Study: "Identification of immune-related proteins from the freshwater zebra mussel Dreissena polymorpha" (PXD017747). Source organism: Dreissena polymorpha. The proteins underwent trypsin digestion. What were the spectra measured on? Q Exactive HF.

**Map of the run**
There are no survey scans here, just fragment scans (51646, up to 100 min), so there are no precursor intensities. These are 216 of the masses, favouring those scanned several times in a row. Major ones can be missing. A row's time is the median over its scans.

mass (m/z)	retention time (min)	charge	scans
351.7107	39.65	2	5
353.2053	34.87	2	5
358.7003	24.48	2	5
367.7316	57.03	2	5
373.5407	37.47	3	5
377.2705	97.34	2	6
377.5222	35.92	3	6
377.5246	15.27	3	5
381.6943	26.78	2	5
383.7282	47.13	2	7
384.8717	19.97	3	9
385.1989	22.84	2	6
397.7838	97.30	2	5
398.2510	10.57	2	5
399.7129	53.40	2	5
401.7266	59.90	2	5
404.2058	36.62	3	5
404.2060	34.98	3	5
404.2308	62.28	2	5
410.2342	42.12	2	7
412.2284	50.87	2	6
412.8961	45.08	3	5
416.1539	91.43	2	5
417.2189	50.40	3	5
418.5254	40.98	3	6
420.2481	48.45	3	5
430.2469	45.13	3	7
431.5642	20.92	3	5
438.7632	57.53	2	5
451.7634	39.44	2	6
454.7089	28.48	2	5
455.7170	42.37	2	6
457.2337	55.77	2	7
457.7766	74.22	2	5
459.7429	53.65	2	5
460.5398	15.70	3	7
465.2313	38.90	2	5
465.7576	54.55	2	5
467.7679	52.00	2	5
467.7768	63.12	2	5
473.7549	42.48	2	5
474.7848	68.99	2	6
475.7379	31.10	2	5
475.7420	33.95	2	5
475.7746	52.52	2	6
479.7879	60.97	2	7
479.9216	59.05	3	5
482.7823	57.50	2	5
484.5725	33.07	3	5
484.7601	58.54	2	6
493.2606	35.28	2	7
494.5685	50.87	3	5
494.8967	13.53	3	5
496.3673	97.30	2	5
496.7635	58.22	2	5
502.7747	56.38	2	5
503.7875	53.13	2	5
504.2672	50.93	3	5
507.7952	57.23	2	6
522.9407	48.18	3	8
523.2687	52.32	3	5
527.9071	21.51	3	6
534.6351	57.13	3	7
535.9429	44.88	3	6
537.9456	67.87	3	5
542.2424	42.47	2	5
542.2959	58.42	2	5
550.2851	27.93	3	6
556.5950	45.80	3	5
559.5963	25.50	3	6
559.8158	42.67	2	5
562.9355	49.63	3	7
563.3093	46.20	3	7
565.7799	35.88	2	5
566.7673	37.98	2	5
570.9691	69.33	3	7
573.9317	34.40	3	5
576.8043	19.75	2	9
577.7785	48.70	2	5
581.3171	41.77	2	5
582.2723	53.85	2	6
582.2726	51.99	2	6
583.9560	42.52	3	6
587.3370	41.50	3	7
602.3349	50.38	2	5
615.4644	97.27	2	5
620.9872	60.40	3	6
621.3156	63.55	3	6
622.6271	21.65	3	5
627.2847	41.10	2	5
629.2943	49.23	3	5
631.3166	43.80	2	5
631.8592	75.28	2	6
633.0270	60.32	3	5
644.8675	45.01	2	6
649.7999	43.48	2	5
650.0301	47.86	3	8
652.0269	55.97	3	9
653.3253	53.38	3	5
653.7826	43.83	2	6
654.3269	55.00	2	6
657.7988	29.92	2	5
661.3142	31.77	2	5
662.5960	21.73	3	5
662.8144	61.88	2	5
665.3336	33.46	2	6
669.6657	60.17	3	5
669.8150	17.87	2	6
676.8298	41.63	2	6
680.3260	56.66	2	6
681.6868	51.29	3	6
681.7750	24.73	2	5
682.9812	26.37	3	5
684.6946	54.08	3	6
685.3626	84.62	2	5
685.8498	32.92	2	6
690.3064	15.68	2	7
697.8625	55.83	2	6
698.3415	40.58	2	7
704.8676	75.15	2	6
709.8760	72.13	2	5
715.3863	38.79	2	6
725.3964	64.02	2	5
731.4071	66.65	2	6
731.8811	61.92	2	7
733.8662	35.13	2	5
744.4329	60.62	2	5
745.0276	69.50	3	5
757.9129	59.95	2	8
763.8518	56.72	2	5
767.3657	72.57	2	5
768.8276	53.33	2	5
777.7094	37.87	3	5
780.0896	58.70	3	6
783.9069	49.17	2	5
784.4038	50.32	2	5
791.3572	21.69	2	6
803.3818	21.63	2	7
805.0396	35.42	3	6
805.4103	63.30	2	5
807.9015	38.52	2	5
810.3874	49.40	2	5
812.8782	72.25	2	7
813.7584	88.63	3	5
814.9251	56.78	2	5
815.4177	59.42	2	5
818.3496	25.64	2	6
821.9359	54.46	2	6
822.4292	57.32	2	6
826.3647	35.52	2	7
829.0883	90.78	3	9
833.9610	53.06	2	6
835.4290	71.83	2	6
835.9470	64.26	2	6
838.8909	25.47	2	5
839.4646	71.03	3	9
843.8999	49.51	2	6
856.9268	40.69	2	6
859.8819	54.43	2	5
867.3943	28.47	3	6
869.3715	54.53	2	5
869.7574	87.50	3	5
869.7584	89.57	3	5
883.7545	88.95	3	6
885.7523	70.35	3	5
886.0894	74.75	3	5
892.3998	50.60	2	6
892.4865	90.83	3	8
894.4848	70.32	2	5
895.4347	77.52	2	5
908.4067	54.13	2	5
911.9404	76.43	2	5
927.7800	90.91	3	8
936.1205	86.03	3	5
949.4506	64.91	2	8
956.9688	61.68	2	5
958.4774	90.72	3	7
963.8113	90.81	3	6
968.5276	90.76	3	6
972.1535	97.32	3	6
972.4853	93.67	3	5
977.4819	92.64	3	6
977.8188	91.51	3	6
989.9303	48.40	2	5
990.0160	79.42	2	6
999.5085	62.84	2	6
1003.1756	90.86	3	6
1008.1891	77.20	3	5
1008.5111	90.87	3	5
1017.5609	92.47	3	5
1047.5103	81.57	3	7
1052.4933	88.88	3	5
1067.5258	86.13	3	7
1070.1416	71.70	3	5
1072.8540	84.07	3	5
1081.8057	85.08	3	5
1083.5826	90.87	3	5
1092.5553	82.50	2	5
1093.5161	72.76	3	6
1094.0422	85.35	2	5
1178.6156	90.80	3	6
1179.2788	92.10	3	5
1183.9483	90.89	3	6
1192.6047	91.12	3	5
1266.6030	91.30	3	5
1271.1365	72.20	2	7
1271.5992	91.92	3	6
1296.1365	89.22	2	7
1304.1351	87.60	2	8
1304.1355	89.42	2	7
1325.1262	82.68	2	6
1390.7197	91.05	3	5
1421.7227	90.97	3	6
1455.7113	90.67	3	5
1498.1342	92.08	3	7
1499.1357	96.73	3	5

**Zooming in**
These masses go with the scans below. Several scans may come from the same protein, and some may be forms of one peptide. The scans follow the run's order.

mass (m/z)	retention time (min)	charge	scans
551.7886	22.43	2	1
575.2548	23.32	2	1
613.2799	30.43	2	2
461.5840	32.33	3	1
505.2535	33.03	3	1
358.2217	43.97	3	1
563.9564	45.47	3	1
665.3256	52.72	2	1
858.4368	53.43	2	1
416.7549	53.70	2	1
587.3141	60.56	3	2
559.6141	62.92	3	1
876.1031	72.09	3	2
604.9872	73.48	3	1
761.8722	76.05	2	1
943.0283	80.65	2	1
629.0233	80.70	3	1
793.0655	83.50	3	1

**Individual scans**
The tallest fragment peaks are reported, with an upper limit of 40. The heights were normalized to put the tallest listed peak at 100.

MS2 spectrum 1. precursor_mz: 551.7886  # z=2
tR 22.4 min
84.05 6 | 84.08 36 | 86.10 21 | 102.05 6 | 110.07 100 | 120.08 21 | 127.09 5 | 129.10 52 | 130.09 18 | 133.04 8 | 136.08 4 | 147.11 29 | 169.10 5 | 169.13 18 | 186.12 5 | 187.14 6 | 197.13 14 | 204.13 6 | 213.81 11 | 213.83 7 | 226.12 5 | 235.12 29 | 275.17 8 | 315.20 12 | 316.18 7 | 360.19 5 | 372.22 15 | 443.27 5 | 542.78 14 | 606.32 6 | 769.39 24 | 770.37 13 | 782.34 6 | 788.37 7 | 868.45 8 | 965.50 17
Possible sequences:
1) HPVYYAGPAK (99%)
Protein: fumarate hydratase (DPMN_075402, A0A9D4BMM3)
Assignments:
147.11  y1
315.20  y3
372.22  y4
443.27  y5
606.32  y6
769.39  y7
868.45  y8
965.50  y9
235.12  b2
788.37  b7
129.10  y1-H2O
130.09  y1-NH3
316.18  b3-H2O
770.37  b7-H2O
542.78  p-H2O++
169.10  internal PA
169.13  internal PV-CO
197.13  internal PV
226.12  internal AGP
360.19  internal PVY
84.08  Imm-K-NH3
110.07  Imm-H
136.08  Imm-Y

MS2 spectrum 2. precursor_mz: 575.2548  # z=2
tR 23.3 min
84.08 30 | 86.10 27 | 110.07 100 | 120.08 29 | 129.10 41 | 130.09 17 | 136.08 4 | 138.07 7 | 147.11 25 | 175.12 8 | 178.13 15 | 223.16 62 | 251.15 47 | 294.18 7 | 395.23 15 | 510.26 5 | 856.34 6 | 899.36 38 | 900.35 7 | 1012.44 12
Possible sequences:
1) HLGGC[Carbamidomethyl]DDTFK (99%)
Protein: Uncharacterized protein (DPMN_121039, A0A9D4JP42)
Assignments:
147.11  y1
294.18  y2
395.23  y3
510.26  y4
899.36  y8
1012.44  y9
251.15  b2
856.34  b8
129.10  y1-H2O
130.09  y1-NH3
223.16  a2
84.08  Imm-K-NH3
86.10  Imm-L/I
110.07  Imm-H
120.08  Imm-F

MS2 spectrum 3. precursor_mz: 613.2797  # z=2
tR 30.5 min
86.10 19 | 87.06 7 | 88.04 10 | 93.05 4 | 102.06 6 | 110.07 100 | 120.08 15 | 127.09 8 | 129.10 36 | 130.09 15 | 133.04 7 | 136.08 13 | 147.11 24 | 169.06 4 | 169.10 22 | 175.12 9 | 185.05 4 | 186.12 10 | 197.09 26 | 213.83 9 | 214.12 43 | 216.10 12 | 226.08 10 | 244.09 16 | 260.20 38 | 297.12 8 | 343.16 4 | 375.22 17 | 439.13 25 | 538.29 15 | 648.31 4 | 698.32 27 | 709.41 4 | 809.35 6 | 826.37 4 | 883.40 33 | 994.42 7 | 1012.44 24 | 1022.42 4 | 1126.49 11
Possible sequences:
1) VNEGQC[Carbamidomethyl]YDLK (99%)
Protein: C1q domain-containing protein (DPMN_138227, A0A9D4G437)
Assignments:
147.11  y1
260.20  y2
375.22  y3
538.29  y4
698.32  y5
826.37  y6
883.40  y7
1012.44  y8
1126.49  y9
214.12  b2
343.16  b3
129.10  y1-H2O
130.09  y1-NH3
809.35  y6-NH3
994.42  y8-H2O
197.09  b2-NH3
186.12  a2
216.10  internal NE-CO
226.08  internal NE-H2O
244.09  internal NE
439.13  internal C[Carbamidomethyl]YD
86.10  Imm-L/I
87.06  Imm-N
88.04  Imm-D
102.06  Imm-E
133.04  Imm-C(cam)
136.08  Imm-Y

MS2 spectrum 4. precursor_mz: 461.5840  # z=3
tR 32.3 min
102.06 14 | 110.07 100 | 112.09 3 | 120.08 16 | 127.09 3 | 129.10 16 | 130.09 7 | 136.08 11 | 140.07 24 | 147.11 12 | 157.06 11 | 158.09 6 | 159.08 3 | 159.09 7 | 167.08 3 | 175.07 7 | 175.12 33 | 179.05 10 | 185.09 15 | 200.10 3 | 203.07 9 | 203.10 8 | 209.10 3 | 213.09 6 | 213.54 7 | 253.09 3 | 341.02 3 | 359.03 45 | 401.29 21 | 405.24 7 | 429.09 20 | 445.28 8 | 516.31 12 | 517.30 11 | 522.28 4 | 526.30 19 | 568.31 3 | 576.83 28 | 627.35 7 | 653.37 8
Possible sequences:
1) ETTELRHDLLR (99%)
Protein: Fibrinogen C-terminal domain-containing protein (DPMN_003183, A0A9D4MND7)
Assignments:
175.12  y1
401.29  y3
516.31  y4
653.37  y5
405.24  y6++
526.30  y8++
576.83  y9++
627.35  y10++
158.09  y1-NH3
517.30  y8-H2O++
568.31  y9-NH3++
213.09  b2-H2O
102.06  a1
203.10  a2
253.09  internal HD
522.28  internal LRHD
110.07  Imm-H
112.09  Imm-R-NH3

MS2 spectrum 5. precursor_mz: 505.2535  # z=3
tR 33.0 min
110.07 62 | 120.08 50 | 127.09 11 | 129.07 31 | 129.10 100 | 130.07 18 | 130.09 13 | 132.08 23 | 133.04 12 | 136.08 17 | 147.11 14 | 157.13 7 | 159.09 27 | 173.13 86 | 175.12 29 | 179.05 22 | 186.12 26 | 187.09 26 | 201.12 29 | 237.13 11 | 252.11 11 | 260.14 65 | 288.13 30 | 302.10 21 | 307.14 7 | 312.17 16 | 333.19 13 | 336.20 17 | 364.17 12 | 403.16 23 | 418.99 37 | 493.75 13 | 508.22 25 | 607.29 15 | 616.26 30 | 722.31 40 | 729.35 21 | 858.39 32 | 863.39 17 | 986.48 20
Possible sequences:
1) LDDAIKEIGSC[Carbamidomethyl]HR (90%)
Protein: Glucose-6-phosphate 1-dehydrogenase (DPMN_018013, A0A9D4NGH1)
Assignments:
175.12  y1
616.26  y5
729.35  y6
858.39  y7
986.48  y8
493.75  y8++
201.12  a2
302.10  internal DDA
110.07  Imm-H
133.04  Imm-C(cam)

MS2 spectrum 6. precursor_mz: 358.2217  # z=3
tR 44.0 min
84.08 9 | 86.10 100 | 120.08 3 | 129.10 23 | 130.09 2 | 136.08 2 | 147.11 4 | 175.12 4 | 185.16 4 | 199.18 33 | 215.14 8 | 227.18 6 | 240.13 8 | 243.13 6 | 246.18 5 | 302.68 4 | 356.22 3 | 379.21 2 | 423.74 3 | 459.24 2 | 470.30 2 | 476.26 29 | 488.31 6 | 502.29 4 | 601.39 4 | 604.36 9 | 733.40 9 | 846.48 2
Possible sequences:
1) IIIEKPFGR (99%)
Protein: Glucose-6-phosphate 1-dehydrogenase (DPMN_018013, A0A9D4NGH1)
Assignments:
175.12  y1
379.21  y3
476.26  y4
604.36  y5
302.68  y5++
733.40  y6
846.48  y7
423.74  y7++
227.18  b2
459.24  y4-NH3
199.18  a2
215.14  internal IE-CO
243.13  internal IE
356.22  internal IIE
84.08  Imm-K-NH3
86.10  Imm-L/I
120.08  Imm-F

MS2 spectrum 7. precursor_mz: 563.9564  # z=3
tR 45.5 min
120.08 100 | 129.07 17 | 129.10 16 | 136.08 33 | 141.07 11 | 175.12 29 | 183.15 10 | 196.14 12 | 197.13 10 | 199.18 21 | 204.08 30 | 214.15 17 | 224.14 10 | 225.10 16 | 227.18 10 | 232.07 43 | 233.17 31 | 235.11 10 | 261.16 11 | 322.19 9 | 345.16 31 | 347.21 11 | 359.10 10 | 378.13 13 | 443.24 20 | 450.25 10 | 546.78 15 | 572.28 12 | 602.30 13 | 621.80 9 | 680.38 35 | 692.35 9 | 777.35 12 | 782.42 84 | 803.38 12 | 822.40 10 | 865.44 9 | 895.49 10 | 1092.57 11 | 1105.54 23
Possible sequences:
1) LFVSHGLDQNQQFR isolated at M+1 (99%)
Protein: Uncharacterized protein (DPMN_115292, A0A9D4KM63)
Assignments:
175.12  y1
322.19  y2
450.25  y3
692.35  y5
1105.54  y9
621.80  y10++
261.16  b2
803.38  y6-NH3
233.17  a2
120.08  Imm-F

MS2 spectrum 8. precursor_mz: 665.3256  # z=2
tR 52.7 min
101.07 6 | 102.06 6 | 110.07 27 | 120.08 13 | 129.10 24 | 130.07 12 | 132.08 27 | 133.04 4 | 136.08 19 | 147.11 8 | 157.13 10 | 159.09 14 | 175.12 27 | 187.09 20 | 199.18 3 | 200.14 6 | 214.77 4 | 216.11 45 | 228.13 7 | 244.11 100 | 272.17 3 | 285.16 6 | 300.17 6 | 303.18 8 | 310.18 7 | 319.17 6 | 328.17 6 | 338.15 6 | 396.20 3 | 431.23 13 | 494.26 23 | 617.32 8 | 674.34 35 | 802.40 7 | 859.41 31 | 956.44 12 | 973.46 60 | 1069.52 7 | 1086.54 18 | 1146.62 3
Possible sequences:
1) GWINGQGWQQR (99%)
Protein: C3/C5 convertase (DPMN_146188, A0A9D4F7F5)
Assignments:
175.12  y1
303.18  y2
431.23  y3
617.32  y4
674.34  y5
802.40  y6
859.41  y7
973.46  y8
1086.54  y9
244.11  b2
956.44  y8-NH3
1069.52  y9-NH3
216.11  a2
200.14  internal IN-CO
228.13  internal IN
285.16  internal ING
101.07  Imm-Q
159.09  Imm-W

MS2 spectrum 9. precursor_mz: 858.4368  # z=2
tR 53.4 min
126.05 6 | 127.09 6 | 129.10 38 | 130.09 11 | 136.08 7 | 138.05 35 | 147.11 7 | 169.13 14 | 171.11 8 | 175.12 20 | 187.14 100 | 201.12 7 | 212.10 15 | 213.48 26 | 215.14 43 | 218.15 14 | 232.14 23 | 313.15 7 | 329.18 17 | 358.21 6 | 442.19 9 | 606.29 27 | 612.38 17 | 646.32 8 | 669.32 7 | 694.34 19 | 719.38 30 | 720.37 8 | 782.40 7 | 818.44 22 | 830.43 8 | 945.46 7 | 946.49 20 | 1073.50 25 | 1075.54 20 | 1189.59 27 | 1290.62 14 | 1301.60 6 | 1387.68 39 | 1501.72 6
Possible sequences:
1) TINPTNEQVIC[Carbamidomethyl]EVAK (99%)
Protein: formyltetrahydrofolate dehydrogenase (DPMN_000340, A0A9D4RPE9)
Assignments:
147.11  y1
218.15  y2
606.29  y5
818.44  y7
946.49  y8
1075.54  y9
1189.59  y10
1290.62  y11
1387.68  y12
694.34  y12++
1501.72  y13
215.14  b2
329.18  b3
129.10  y1-H2O
130.09  y1-NH3
201.12  y2-NH3
187.14  a2
171.11  internal VA
212.10  internal NP
313.15  internal NPT
442.19  internal PTNE
669.32  internal PTNEQV

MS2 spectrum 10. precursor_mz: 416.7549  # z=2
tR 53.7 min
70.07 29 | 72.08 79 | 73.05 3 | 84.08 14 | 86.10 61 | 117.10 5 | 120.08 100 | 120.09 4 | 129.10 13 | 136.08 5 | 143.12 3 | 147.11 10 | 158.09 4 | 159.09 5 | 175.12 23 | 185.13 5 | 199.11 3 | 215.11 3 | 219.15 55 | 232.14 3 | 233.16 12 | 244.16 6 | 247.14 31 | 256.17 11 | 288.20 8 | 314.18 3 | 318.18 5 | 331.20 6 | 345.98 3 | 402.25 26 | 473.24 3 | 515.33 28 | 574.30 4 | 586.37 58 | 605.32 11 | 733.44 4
Possible sequences:
1) VFALAVGR (99%)
Protein: C3/C5 convertase (DPMN_146188, A0A9D4F7F5)
Assignments:
175.12  y1
232.14  y2
331.20  y3
402.25  y4
515.33  y5
586.37  y6
733.44  y7
247.14  b2
318.18  b3
158.09  y1-NH3
215.11  y2-NH3
314.18  y3-NH3
219.15  a2
185.13  internal AL
256.17  internal ALA
72.08  Imm-V
86.10  Imm-L/I
120.08  Imm-F

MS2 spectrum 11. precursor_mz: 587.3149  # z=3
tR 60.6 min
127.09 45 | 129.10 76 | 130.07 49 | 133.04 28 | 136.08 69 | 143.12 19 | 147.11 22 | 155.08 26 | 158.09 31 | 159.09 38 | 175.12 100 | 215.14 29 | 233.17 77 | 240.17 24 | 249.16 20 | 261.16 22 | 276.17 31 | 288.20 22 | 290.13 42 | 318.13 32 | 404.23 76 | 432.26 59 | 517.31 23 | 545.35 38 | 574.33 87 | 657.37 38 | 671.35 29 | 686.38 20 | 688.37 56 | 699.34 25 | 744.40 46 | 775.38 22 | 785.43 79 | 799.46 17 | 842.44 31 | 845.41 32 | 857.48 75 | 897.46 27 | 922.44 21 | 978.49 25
Possible sequences: unknown

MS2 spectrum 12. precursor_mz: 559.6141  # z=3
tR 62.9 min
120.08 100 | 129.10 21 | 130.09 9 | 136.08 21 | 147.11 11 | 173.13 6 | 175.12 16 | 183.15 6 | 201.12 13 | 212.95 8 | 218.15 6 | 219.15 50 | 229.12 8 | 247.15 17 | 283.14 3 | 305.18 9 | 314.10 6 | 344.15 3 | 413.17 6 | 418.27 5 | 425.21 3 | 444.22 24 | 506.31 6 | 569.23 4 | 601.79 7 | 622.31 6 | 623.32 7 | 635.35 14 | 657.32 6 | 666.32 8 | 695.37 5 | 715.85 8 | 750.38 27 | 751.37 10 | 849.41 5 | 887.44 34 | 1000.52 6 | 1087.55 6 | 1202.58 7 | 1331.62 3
Possible sequences:
1) VFVEDSIHDEFLAR (99%)
Protein: formyltetrahydrofolate dehydrogenase (DPMN_000340, A0A9D4RPE9)
Assignments:
175.12  y1
506.31  y4
635.35  y5
750.38  y6
887.44  y7
444.22  y7++
1000.52  y8
1087.55  y9
1202.58  y10
601.79  y10++
1331.62  y11
666.32  y11++
715.85  y12++
247.15  b2
657.32  y11-H2O++
219.15  a2
173.13  internal SI-CO
201.12  internal SI
229.12  internal VE
344.15  internal VED
120.08  Imm-F

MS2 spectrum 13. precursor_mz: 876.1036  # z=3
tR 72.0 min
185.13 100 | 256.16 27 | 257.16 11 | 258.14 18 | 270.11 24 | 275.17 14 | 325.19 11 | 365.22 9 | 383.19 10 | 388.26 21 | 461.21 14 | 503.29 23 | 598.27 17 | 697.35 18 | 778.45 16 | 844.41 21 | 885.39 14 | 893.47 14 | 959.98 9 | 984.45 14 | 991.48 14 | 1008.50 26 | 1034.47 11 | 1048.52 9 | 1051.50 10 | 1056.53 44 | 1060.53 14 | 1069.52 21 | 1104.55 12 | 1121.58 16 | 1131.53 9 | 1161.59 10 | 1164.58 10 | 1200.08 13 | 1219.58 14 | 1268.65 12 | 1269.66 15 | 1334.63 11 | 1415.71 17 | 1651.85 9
Possible sequences:
1) AIASEPHHEHVFFLDDFKDLQK isolated at M+3 (99%)
Protein: C3/C5 convertase (DPMN_146188, A0A9D4F7F5)
Assignments:
275.17  y2
388.26  y3
503.29  y4
778.45  y6
893.47  y7
1008.50  y8
1121.58  y9
1268.65  y10
1415.71  y11
1651.85  y13
185.13  b2
256.16  b3
257.16  y2-H2O
258.14  y2-NH3
991.48  y8-NH3
1104.55  y9-NH3
325.19  b4-H2O
1269.66  y10 iso1

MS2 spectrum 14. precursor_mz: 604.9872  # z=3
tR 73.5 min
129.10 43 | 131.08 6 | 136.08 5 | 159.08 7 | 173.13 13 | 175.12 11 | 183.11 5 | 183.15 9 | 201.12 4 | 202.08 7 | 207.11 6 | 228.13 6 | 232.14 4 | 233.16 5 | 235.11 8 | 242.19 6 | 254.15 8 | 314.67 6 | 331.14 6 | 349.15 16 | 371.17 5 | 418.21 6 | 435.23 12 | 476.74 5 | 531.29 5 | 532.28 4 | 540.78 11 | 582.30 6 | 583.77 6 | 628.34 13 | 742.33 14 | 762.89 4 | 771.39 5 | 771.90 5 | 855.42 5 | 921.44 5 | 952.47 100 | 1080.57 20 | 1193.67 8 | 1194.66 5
Possible sequences:
1) ASLNSFIKPIC[Carbamidomethyl]FPYR (99%)
Protein: C3/C5 convertase (DPMN_146188, A0A9D4F7F5)
Assignments:
175.12  y1
435.23  y3
582.30  y4
742.33  y5
855.42  y6
952.47  y7
476.74  y7++
1080.57  y8
540.78  y8++
771.39  y12++
159.08  b2
418.21  y3-NH3
762.89  y12-NH3++
254.15  b3-H2O
131.08  a2
173.13  internal SL-CO
183.11  internal SL-H2O
201.12  internal SL
202.08  internal NS
207.11  internal SF-CO
228.13  internal LN
235.11  internal SF
242.19  internal IK
331.14  internal NSF-H2O
349.15  internal NSF
371.17  internal PIC[Carbamidomethyl]
136.08  Imm-Y
771.90  y12++ iso1

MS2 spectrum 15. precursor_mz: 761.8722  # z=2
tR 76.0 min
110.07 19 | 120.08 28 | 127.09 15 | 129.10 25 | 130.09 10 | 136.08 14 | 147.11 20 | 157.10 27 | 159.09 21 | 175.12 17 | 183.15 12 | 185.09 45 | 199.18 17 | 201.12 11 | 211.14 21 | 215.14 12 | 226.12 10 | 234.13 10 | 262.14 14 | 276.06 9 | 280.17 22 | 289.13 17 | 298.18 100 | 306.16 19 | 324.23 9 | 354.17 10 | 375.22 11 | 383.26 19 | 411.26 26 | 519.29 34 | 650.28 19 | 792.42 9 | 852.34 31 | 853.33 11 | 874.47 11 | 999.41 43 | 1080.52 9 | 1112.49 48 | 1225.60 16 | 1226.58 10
Possible sequences:
1) SPLIIFSDC[Carbamidomethyl]DLDK (90%)
Protein: formyltetrahydrofolate dehydrogenase (DPMN_000340, A0A9D4RPE9)
Assignments:
147.11  y1
262.14  y2
375.22  y3
650.28  y5
852.34  y7
999.41  y8
1112.49  y9
185.09  b2
298.18  b3
411.26  b4
129.10  y1-H2O
130.09  y1-NH3
280.17  b3-H2O
157.10  a2
383.26  a4
183.15  internal PL-CO
211.14  internal PL
276.06  internal DC[Carbamidomethyl]
324.23  internal PLI
120.08  Imm-F

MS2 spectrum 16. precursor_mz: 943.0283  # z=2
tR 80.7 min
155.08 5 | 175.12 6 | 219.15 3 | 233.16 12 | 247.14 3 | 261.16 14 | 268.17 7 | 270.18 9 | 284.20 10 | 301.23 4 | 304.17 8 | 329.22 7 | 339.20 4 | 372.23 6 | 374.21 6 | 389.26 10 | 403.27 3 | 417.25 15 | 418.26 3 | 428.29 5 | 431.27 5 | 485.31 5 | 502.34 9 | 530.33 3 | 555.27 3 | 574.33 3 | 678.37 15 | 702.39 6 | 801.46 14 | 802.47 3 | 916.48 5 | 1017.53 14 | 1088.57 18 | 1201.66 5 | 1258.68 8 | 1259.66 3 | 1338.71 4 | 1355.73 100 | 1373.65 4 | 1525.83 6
Possible sequences:
1) LFVGLPGLATDVQTVAQR (99%)
Protein: Proteasome subunit beta (DPMN_057576, A0A9D4HEI1)
Assignments:
175.12  y1
374.21  y3
574.33  y5
702.39  y6
801.46  y7
916.48  y8
1017.53  y9
1088.57  y10
1201.66  y11
1258.68  y12
1355.73  y13
678.37  y13++
1525.83  y15
261.16  b2
417.25  b4
530.33  b5
1338.71  y13-NH3
233.16  a2
389.26  a4
502.34  a5
155.08  internal PG
219.15  internal FV-CO
247.14  internal FV
268.17  internal GLP
270.18  internal VGL
304.17  internal FVG
339.20  internal PGLA

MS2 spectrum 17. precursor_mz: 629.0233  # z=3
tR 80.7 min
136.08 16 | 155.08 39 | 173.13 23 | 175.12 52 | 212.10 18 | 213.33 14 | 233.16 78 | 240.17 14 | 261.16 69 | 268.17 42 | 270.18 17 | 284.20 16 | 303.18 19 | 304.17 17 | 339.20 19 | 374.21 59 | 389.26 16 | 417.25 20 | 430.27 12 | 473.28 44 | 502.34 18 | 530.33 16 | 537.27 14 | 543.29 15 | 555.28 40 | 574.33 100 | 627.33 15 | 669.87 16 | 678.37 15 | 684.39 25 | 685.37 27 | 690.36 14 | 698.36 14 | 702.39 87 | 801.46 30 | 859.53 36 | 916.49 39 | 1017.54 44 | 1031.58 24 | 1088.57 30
Same neutral mass as scan 16, at another charge and at about the same time. Shared peaks include that scan's y3, y5, y6, y7, y8, y9, y10 and y13++.
Possible sequences:
1) LFVGLPGLATDVQTVAQR (99%)
Protein: Proteasome subunit beta (DPMN_057576, A0A9D4HEI1)
Assignments:
175.12  y1
303.18  y2
374.21  y3
473.28  y4
574.33  y5
702.39  y6
801.46  y7
916.49  y8
1017.54  y9
1088.57  y10
678.37  y13++
261.16  b2
417.25  b4
530.33  b5
685.37  y6-NH3
233.16  a2
389.26  a4
502.34  a5
155.08  internal PG
268.17  internal GLP
270.18  internal VGL
304.17  internal FVG
339.20  internal PGLA
555.28  internal PGLATD

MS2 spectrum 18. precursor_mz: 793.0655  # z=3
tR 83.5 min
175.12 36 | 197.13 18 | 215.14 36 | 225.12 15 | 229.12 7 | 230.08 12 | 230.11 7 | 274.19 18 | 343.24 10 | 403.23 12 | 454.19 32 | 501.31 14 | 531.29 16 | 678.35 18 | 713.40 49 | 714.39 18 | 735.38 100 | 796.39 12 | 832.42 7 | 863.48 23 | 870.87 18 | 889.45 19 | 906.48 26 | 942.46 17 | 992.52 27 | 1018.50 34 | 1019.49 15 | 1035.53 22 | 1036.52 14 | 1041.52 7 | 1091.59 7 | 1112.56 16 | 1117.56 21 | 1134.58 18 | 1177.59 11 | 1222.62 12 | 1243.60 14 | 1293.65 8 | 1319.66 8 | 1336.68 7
Possible sequences:
1) ELGGDLQTQVAMVEK[Carbamyl]GFQEVR (90%)
Protein: CAP N-terminal domain-containing protein (DPMN_070863, A0A9D3Z251)
Assignments:
175.12  y1
274.19  y2
403.23  y3
531.29  y4
678.35  y5
735.38  y6
906.48  y7
1035.53  y8
1134.58  y9
1336.68  y11
942.46  b9
1041.52  b10
1112.56  b11
1243.60  b12
889.45  y7-NH3
1018.50  y8-NH3
1117.56  y9-NH3
1319.66  y11-NH3
225.12  b2-H2O
454.19  b5-H2O
796.39  b8-H2O
215.14  a2
229.12  internal DL
230.08  internal GGD
230.11  internal QT

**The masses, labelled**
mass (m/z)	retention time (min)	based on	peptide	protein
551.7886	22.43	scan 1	HPVYYAGPAK	fumarate hydratase (A0A9D4BMM3)
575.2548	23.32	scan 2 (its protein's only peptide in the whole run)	HLGGC[Carbamidomethyl]DDTFK	Uncharacterized protein (A0A9D4JP42) (rests on one peptide)
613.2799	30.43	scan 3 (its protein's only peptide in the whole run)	VNEGQC[Carbamidomethyl]YDLK	C1q domain-containing protein (A0A9D4G437) (rests on one peptide)
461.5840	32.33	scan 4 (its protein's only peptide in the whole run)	ETTELRHDLLR	Fibrinogen C-terminal domain-containing protein (A0A9D4MND7) (rests on one peptide)
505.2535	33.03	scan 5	LDDAIKEIGSC[Carbamidomethyl]HR	Glucose-6-phosphate 1-dehydrogenase (A0A9D4NGH1)
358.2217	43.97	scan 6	IIIEKPFGR	Glucose-6-phosphate 1-dehydrogenase (A0A9D4NGH1)
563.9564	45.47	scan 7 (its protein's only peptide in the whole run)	LFVSHGLDQNQQFR isolated at M+1	Uncharacterized protein (A0A9D4KM63) (rests on one peptide)
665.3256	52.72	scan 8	GWINGQGWQQR	C3/C5 convertase (A0A9D4F7F5)
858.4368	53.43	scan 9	TINPTNEQVIC[Carbamidomethyl]EVAK	formyltetrahydrofolate dehydrogenase (A0A9D4RPE9)
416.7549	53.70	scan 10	VFALAVGR	C3/C5 convertase (A0A9D4F7F5)
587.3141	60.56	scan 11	no label	-
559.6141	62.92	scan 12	VFVEDSIHDEFLAR	formyltetrahydrofolate dehydrogenase (A0A9D4RPE9)
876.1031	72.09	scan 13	AIASEPHHEHVFFLDDFKDLQK isolated at M+3	C3/C5 convertase (A0A9D4F7F5)
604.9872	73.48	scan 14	ASLNSFIKPIC[Carbamidomethyl]FPYR	C3/C5 convertase (A0A9D4F7F5)
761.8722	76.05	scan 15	SPLIIFSDC[Carbamidomethyl]DLDK	formyltetrahydrofolate dehydrogenase (A0A9D4RPE9)
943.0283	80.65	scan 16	LFVGLPGLATDVQTVAQR	Proteasome subunit beta (A0A9D4HEI1)
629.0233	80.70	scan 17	LFVGLPGLATDVQTVAQR	Proteasome subunit beta (A0A9D4HEI1)
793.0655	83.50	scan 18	ELGGDLQTQVAMVEK[Carbamyl]GFQEVR	CAP N-terminal domain-containing protein (A0A9D3Z251)

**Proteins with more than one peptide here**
- Scans 5 and 6: 2 peptides of Glucose-6-phosphate 1-dehydrogenase (DPMN_018013, A0A9D4NGH1). These scans cover residues 132-144 and 176-184 of its 525 residues.
- Scans 8, 10, 13 and 14: 4 peptides of C3/C5 convertase (DPMN_146188, A0A9D4F7F5). These scans cover residues 131-141, 472-479, 488-509 and 649-663 of its 848 residues.
- Scans 9, 12 and 15: 3 peptides of formyltetrahydrofolate dehydrogenase (DPMN_000340, A0A9D4RPE9). These scans cover residues 718-732, 955-967 and 990-1003 of its 1181 residues.